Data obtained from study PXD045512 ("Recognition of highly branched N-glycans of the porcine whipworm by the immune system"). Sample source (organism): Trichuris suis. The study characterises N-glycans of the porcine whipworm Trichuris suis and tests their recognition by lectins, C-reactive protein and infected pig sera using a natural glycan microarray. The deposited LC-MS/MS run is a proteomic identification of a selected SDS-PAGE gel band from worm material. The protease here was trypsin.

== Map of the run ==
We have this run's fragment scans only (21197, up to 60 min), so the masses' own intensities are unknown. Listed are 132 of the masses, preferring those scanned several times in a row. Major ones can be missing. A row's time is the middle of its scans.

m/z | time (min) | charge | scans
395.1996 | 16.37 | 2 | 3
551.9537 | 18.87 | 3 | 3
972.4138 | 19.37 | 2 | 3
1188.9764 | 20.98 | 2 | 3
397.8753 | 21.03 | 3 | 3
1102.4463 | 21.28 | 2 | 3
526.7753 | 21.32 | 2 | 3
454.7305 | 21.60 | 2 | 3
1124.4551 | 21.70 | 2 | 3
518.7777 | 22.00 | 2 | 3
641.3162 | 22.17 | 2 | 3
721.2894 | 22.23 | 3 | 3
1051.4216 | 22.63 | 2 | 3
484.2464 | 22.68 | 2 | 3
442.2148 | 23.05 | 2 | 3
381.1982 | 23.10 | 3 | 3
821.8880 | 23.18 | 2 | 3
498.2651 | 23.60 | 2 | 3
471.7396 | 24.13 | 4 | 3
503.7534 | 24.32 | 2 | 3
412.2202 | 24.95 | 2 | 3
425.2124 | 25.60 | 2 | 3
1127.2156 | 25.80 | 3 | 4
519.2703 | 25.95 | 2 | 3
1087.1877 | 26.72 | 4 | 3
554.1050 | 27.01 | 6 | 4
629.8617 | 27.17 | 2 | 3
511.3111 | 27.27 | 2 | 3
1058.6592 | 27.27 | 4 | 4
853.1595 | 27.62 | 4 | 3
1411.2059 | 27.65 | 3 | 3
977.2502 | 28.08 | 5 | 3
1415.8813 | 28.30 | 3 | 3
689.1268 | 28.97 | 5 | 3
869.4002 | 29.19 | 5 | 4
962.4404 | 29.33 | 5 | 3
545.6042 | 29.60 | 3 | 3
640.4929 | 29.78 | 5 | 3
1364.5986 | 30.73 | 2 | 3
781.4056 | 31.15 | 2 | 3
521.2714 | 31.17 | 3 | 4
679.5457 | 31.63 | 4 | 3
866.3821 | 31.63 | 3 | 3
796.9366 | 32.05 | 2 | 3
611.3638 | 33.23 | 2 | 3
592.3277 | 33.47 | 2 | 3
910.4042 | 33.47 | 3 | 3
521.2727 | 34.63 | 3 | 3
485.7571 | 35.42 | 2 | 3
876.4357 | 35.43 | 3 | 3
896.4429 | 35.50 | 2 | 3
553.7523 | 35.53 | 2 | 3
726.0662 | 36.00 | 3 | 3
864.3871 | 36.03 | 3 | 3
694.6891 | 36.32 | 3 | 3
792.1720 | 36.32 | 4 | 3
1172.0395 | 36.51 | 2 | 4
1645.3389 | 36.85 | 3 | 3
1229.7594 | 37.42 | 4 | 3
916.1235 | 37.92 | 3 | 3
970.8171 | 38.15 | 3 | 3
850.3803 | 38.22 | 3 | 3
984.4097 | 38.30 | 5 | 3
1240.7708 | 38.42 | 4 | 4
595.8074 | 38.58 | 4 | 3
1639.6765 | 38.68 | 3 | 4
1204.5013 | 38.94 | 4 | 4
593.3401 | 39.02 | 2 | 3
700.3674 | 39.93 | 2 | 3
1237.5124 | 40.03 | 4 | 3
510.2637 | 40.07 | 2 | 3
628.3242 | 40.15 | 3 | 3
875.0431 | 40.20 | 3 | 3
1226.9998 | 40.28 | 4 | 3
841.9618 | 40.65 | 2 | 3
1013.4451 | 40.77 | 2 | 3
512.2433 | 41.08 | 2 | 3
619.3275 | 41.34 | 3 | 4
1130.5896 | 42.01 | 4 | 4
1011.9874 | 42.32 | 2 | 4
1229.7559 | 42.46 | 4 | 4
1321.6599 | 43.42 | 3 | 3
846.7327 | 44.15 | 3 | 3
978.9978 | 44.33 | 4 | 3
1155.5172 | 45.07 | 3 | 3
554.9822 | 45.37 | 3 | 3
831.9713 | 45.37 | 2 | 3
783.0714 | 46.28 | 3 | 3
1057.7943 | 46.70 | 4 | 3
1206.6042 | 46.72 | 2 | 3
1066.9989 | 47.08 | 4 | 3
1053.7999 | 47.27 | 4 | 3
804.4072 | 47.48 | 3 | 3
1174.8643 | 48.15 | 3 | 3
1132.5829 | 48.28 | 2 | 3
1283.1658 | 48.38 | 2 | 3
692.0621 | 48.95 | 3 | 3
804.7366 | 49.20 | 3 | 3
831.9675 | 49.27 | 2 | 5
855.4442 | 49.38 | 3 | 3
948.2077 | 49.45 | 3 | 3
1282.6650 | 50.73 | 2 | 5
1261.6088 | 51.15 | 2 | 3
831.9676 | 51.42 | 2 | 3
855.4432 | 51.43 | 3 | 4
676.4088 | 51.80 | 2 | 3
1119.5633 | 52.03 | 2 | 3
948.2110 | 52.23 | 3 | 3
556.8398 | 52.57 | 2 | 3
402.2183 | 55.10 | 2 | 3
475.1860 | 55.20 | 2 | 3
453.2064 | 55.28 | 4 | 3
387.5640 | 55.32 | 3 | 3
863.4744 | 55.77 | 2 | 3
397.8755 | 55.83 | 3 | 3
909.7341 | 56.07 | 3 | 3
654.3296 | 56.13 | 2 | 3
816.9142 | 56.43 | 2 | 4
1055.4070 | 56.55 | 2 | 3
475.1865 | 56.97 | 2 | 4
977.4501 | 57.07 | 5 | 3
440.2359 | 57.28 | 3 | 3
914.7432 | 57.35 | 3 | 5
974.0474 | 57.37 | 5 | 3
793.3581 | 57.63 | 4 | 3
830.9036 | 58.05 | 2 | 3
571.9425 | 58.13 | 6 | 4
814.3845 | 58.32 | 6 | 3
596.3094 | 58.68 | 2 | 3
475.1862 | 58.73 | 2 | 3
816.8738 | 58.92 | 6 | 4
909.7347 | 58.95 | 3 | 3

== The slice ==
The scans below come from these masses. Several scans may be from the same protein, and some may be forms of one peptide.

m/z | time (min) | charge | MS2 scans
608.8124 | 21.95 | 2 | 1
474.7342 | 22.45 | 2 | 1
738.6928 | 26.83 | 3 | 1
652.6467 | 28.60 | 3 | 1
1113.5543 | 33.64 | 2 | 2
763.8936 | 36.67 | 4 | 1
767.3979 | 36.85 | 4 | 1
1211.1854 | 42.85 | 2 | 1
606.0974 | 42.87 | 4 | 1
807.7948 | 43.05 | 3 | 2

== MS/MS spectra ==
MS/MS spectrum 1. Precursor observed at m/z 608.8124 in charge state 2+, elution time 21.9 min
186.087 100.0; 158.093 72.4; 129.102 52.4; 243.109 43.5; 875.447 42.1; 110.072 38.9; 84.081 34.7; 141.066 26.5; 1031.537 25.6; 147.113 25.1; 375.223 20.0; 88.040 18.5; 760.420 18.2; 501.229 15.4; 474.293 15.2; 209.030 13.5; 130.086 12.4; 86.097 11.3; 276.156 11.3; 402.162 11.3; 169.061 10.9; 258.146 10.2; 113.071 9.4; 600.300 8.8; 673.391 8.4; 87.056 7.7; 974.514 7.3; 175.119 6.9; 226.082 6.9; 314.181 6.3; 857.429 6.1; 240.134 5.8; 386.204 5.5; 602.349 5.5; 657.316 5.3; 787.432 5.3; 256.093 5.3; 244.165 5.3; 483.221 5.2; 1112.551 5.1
Interpretation: NAGVDSAQVVEK [99%]
Source protein: Heat shock protein 60 (M514_07906, A0A085NJ31)
Assignments: immonium K-NH3 at 84.08 | a1 at 87.06 | immonium D at 88.04 | y1-H2O at 129.10 | y1-NH3 at 130.09 | y1 at 147.11 | a2 at 158.09 | b2-NH3 at 169.06 | b2 at 186.09 | b3-NH3 at 226.08 | b3 at 243.11 | y2-H2O at 258.15 | y2 at 276.16 | y3 at 375.22 | int(SAQV) at 386.20 | int(DSAQ) at 402.16 | y4 at 474.29 | p-NH3(2+) at 600.30 | y5 at 602.35 | y6 at 673.39 | y7 at 760.42 | y8-H2O at 857.43 | y8 at 875.45 | y9 at 974.51 | y10 at 1031.54

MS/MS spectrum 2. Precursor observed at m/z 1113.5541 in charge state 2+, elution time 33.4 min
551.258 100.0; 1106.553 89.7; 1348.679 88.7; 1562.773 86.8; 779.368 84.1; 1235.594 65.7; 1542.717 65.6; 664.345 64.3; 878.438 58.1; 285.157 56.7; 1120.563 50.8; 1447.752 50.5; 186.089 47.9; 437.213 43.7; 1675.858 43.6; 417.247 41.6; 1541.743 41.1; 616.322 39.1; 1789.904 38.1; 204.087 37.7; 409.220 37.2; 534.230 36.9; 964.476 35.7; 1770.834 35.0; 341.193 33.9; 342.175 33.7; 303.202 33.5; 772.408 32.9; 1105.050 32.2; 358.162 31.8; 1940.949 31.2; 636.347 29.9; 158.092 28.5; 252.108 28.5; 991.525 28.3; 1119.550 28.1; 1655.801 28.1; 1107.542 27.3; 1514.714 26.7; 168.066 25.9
Interpretation: IEDIQLHDLGEVEEVC[Carbamidomethyl]VTK [60%]
Source protein: Heat shock protein 60 (M514_07906, A0A085NJ31), if the peptide is right
Assignments: b3 at 358.16 | y15(2+) at 878.44 | b8 at 964.48 | p-NH3(2+) at 1105.05 | y13 at 1514.71
Further peaks fit a co-eluting peptide: NAVGIDLGTTYSC[Carbamidomethyl]VGVFQHGK/2 at m/z 1112.04, with b3 at 285.16 | y3 at 341.19 | b4 at 342.18 | y5 at 616.32 | y7 at 772.41

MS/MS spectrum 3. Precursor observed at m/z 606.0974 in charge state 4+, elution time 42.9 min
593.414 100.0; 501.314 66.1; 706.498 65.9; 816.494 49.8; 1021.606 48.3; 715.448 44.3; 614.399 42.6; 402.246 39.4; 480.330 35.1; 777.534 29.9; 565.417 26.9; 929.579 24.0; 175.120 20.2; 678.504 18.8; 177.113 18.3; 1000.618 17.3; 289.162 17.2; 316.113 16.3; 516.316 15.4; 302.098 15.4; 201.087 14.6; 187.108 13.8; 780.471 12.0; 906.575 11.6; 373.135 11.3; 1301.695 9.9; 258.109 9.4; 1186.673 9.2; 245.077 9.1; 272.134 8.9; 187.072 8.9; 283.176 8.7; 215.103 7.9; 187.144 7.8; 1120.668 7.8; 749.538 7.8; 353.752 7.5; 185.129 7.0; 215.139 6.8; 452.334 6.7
Interpretation: RPLLIIAEDVDGEALTTLVLNR [99%]
Source protein: Heat shock protein 60 (M514_07906, A0A085NJ31)
Assignments: y1 at 175.12 | int(IA) at 185.13 | int(GE) at 187.07 | int(DV-CO) at 187.11 | int(LT-CO) at 187.14 | int(AE) at 201.09 | int(DV) at 215.10 | int(LT) at 215.14 | int(ED) at 245.08 | int(GEA) at 258.11 | y2-NH3 at 272.13 | y2 at 289.16 | int(DGE) at 302.10 | int(AED) at 316.11 | b6(2+) at 353.75 | int(DGEA) at 373.14 | y3 at 402.25 | a4 at 452.33 | b4 at 480.33 | y4 at 501.31 | a5 at 565.42 | b5 at 593.41 | y5 at 614.40 | a6 at 678.50 | b6 at 706.50 | y6 at 715.45 | a7 at 749.54 | b7 at 777.53 | y7 at 816.49 | b8 at 906.58 | y8 at 929.58 | y9 at 1000.62 | b9 at 1021.61 | b10 at 1120.67 | y11 at 1186.67 | y12 at 1301.70

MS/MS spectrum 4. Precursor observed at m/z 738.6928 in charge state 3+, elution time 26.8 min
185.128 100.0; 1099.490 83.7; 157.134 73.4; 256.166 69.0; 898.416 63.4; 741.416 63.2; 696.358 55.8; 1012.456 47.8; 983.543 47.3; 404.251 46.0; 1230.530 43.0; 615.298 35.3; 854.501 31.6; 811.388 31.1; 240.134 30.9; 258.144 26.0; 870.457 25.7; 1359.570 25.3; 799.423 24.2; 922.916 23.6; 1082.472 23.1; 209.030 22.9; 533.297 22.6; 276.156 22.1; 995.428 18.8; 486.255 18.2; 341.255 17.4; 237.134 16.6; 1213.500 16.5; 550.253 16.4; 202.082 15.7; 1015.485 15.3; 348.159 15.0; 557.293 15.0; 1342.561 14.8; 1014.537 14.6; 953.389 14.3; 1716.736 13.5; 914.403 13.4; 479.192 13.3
Interpretation: IAAIKDEIEMSNSDYEKEK picked at isotope +1 [99%]
Source protein: Heat shock protein 60 (M514_07906, A0A085NJ31)
Assignments: a2 at 157.13 | b2 at 185.13 | int(SN) at 202.08 | b3 at 256.17 | y2-H2O at 258.14 | y2 at 276.16 | y3 at 404.25 | int(IKDE) at 486.26 | y4 at 533.30 | y9(2+) at 550.25 | y5 at 696.36 | b7 at 741.42 | y6 at 811.39 | b8 at 854.50 | y7 at 898.42 | y15-NH3(2+) at 914.40 | y15(2+) at 922.92 | b9 at 983.54 | y8-NH3 at 995.43 | y8 at 1012.46 | y9-NH3 at 1082.47 | y9 at 1099.49 | y10-NH3 at 1213.50 | y10 at 1230.53 | y11-NH3 at 1342.56 | y11 at 1359.57 | y14 at 1716.74

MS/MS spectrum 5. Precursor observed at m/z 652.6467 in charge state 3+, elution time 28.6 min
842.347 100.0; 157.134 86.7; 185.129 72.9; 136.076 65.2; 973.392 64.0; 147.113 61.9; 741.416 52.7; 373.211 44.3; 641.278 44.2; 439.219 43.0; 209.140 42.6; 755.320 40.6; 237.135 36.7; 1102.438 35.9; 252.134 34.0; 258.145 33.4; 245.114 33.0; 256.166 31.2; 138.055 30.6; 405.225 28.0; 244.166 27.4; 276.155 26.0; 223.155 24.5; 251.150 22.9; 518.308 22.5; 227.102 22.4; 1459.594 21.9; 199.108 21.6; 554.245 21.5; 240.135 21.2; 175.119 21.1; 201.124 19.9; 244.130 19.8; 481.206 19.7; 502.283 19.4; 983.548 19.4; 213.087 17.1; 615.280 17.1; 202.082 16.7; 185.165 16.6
Interpretation: IAAIKDEIEMSNSDYEK [99%]
Source protein: Heat shock protein 60 (M514_07906, A0A085NJ31)
Assignments: immonium Y at 136.08 | y1 at 147.11 | a2 at 157.13 | b2 at 185.13 | int(SN) at 202.08 | int(KD) at 244.13 | b3 at 256.17 | y2-H2O at 258.15 | y2 at 276.16 | y3 at 439.22 | y4 at 554.25 | y5 at 641.28 | b7 at 741.42 | y6 at 755.32 | y7 at 842.35 | y8 at 973.39 | b9 at 983.55 | y9 at 1102.44 | y12 at 1459.59

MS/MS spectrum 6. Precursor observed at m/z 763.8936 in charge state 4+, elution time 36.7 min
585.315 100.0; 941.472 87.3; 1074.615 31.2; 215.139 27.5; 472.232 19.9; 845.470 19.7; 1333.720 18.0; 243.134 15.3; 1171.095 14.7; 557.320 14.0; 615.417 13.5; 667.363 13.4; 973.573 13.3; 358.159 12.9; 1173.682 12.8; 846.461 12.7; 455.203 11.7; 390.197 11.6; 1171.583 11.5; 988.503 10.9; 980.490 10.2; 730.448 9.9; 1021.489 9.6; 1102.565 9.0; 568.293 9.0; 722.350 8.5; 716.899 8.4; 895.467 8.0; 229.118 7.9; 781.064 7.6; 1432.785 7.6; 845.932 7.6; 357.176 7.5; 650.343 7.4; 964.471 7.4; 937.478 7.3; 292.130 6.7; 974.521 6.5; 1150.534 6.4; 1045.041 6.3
Interpretation: IEDIQLHDLGEVEEVC[Carbamidomethyl]VTKDDTLLLR [99%]
Source protein: Heat shock protein 60 (M514_07906, A0A085NJ31)
Assignments: a2 at 215.14 | int(DI) at 229.12 | b2 at 243.13 | int(DIQ) at 357.18 | b3 at 358.16 | y5 at 615.42 | y11(2+) at 667.36 | y12(2+) at 716.90 | y6 at 730.45 | y20(3+) at 781.06 | y7 at 845.47 | y14(2+) at 845.93 | y15(2+) at 895.47 | y24(3+) at 937.48 | b8 at 964.47 | y8 at 973.57 | y25(3+) at 980.49 | y17(2+) at 988.50 | y18(2+) at 1045.04 | y9 at 1074.62 | y19(2+) at 1102.57 | y20(2+) at 1171.10 | y10 at 1173.68 | y11 at 1333.72 | y12 at 1432.79

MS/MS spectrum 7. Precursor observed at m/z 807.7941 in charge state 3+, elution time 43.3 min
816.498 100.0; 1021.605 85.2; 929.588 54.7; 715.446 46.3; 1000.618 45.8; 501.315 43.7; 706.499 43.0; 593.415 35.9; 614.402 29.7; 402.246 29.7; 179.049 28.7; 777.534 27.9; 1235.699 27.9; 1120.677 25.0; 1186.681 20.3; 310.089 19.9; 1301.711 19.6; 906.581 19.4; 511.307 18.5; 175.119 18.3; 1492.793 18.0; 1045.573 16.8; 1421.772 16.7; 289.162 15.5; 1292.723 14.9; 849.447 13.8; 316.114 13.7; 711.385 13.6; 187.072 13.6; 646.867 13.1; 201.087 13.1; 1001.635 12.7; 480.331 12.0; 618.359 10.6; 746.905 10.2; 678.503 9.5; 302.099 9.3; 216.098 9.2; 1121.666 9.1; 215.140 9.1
Same neutral mass as scan 3, in a different charge state and at about the same time. Shared peaks include that scan's y4, y5, y6, y7, y8, y9, y11 and y12.
Interpretation: RPLLIIAEDVDGEALTTLVLNR [99%]
Source protein: Heat shock protein 60 (M514_07906, A0A085NJ31)
Assignments: y1 at 175.12 | int(GE) at 187.07 | int(AE) at 201.09 | int(LT) at 215.14 | y2 at 289.16 | int(DGE) at 302.10 | int(AED) at 316.11 | y3 at 402.25 | b4 at 480.33 | y4 at 501.32 | b9(2+) at 511.31 | b5 at 593.42 | y5 at 614.40 | b11(2+) at 618.36 | b12(2+) at 646.87 | a6 at 678.50 | b6 at 706.50 | b13(2+) at 711.39 | y6 at 715.45 | b14(2+) at 746.91 | b7 at 777.53 | y7 at 816.50 | y16-H2O(2+) at 849.45 | b8 at 906.58 | y8 at 929.59 | y9 at 1000.62 | b9 at 1021.61 | b10 at 1120.68 | y11 at 1186.68 | b11 at 1235.70 | b12 at 1292.72 | y12 at 1301.71 | b13 at 1421.77 | b14 at 1492.79

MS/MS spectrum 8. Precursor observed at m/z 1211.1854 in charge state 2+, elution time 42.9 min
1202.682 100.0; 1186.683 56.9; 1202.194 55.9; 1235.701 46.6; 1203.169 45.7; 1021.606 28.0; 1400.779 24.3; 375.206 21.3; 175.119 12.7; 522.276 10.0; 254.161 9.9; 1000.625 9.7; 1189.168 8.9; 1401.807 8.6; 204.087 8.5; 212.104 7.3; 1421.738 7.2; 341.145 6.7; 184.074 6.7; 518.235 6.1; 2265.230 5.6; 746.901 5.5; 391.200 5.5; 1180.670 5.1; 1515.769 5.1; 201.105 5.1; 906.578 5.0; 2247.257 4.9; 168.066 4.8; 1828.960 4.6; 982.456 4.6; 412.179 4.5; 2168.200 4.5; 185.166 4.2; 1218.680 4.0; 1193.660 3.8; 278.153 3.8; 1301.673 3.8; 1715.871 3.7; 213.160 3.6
Same neutral mass as scan 7, at another charge and at about the same time. Recurring here: scan 7's b8, b9, b11, b14(2+), y1, y9 and y11.
Interpretation: RPLLIIAEDVDGEALTTLVLNR [90%]
Source protein: Heat shock protein 60 (M514_07906, A0A085NJ31)
Assignments: y1 at 175.12 | int(LV-CO) at 185.17 | int(LV) at 213.16 | b2 at 254.16 | b14(2+) at 746.90 | b8 at 906.58 | y9 at 1000.63 | b9 at 1021.61 | y11 at 1186.68 | p-H2O(2+) at 1202.19 | p-NH3(2+) at 1202.68 | b11-NH3 at 1218.68 | b11 at 1235.70 | y13 at 1400.78 | y16 at 1715.87 | y17 at 1828.96 | y20 at 2168.20 | b21 at 2247.26

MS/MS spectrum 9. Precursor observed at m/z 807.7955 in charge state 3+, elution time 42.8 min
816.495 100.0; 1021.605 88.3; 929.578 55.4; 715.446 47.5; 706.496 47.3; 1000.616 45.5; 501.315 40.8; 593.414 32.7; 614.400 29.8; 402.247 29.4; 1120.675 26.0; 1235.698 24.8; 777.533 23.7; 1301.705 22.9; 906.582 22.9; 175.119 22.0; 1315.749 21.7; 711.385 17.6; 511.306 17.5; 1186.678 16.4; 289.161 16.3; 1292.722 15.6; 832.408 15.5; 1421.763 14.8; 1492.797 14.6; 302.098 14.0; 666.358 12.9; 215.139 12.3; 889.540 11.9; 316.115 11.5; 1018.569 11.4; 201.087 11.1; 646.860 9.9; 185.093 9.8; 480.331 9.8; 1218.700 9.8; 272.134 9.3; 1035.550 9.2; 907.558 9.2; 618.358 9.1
The same neutral mass as scan 3, at another charge and at about the same time. Recurring here: scan 3's y4, y5, y6, y7, y8, y9, y11 and y12.
Interpretation: RPLLIIAEDVDGEALTTLVLNR [99%]
Source protein: Heat shock protein 60 (M514_07906, A0A085NJ31)
Assignments: y1 at 175.12 | int(AE) at 201.09 | int(LT) at 215.14 | y2-NH3 at 272.13 | y2 at 289.16 | int(DGE) at 302.10 | int(AED) at 316.12 | y3 at 402.25 | b4 at 480.33 | y4 at 501.32 | b9(2+) at 511.31 | b5 at 593.41 | y5 at 614.40 | b11(2+) at 618.36 | b12(2+) at 646.86 | b6 at 706.50 | b13(2+) at 711.39 | y6 at 715.45 | b7 at 777.53 | y7 at 816.50 | b8 at 906.58 | y8 at 929.58 | y9 at 1000.62 | b9 at 1021.61 | b10 at 1120.68 | y11 at 1186.68 | b11 at 1235.70 | b12 at 1292.72 | y12 at 1301.71 | b13 at 1421.76 | b14 at 1492.80

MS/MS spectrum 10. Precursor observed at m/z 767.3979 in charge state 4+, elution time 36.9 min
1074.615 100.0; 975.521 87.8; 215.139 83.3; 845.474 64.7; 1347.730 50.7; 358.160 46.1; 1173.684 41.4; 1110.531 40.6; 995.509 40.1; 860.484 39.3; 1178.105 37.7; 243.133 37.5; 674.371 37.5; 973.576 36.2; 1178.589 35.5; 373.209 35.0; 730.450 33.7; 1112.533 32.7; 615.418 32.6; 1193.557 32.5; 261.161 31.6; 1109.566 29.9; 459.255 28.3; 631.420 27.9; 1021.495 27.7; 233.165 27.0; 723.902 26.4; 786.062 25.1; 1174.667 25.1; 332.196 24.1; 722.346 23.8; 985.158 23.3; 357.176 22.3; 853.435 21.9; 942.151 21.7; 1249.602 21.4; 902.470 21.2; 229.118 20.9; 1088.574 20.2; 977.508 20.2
Relative to scan 6, this peptide measures about 14.02 Da heavier. Recurring here: scan 6's b2, b3, y5, y6, y7, y8, y9 and y10. Moved by the same mass, divided by the ion's charge: that scan's y11 to 1347.73, y11(2+) to 674.37, y12(2+) to 723.90, y15(2+) to 902.47, y17(2+) to 995.51.
Interpretation: IEDIQLHDLGEVEEVC[Propionamide]VTKDDTLLLR [90%]
Source protein: Heat shock protein 60 (M514_07906, A0A085NJ31)
Assignments: a2 at 215.14 | int(DI) at 229.12 | b2 at 243.13 | int(DIQ) at 357.18 | b3 at 358.16 | y5 at 615.42 | y11(2+) at 674.37 | y12(2+) at 723.90 | y6 at 730.45 | y7 at 845.47 | y15(2+) at 902.47 | y24(3+) at 942.15 | y8 at 973.58 | y25(3+) at 985.16 | y17(2+) at 995.51 | y9 at 1074.62 | y19(2+) at 1109.57 | y10 at 1173.68 | y20(2+) at 1178.11 | y11 at 1347.73

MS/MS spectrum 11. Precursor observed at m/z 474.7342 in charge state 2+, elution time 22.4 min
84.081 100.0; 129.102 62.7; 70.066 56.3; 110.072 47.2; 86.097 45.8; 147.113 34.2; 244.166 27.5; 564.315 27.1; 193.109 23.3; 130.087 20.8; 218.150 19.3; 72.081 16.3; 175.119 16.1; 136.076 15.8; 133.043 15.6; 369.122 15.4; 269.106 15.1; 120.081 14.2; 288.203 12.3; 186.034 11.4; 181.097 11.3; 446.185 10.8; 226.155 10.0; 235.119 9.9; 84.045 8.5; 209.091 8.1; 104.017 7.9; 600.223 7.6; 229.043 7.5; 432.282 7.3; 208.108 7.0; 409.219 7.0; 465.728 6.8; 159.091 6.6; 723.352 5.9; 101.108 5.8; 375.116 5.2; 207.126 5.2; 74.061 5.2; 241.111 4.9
Interpretation: QPC[Carbamidomethyl]MTIAK [90%]
Source protein: Heat shock protein 60 (M514_07906, A0A085NJ31)
Assignments: immonium P at 70.07 | immonium T at 74.06 | immonium Q-NH3 at 84.05 | immonium K-NH3 at 84.08 | immonium L/I at 86.10 | immonium K at 101.11 | y1-H2O at 129.10 | y1-NH3 at 130.09 | immonium C(cam) at 133.04 | y1 at 147.11 | b2-H2O at 208.11 | b2-NH3 at 209.09 | y2 at 218.15 | b3-NH3 at 369.12 | y4 at 432.28 | p-H2O(2+) at 465.73 | b5-H2O at 600.22 | y6 at 723.35

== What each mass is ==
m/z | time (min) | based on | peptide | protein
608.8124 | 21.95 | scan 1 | NAGVDSAQVVEK | Heat shock protein 60 (A0A085NJ31)
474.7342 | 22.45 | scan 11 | QPC[Carbamidomethyl]MTIAK | Heat shock protein 60 (A0A085NJ31)
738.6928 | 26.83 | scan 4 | IAAIKDEIEMSNSDYEKEK picked at isotope +1 | Heat shock protein 60 (A0A085NJ31)
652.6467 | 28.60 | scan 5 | IAAIKDEIEMSNSDYEK | Heat shock protein 60 (A0A085NJ31)
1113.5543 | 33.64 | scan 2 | IEDIQLHDLGEVEEVC[Carbamidomethyl]VTK (uncertain) | Heat shock protein 60 (A0A085NJ31), if the peptide is right
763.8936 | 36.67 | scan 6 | IEDIQLHDLGEVEEVC[Carbamidomethyl]VTKDDTLLLR | Heat shock protein 60 (A0A085NJ31)
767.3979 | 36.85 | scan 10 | IEDIQLHDLGEVEEVC[Propionamide]VTKDDTLLLR | Heat shock protein 60 (A0A085NJ31)
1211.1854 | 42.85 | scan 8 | RPLLIIAEDVDGEALTTLVLNR | Heat shock protein 60 (A0A085NJ31)
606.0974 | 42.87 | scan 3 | RPLLIIAEDVDGEALTTLVLNR | Heat shock protein 60 (A0A085NJ31)
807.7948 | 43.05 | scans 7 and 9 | RPLLIIAEDVDGEALTTLVLNR | Heat shock protein 60 (A0A085NJ31)

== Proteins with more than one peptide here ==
- Scans 1, 3, 4, 5, 6, 7, 8, 9, 10 and 11: 6 peptides of Heat shock protein 60 (M514_07906, A0A085NJ31). These scans cover residues 310-331, 385-410, 422-440 and 525-544 of its 620 residues. Scan 2 may belong here too.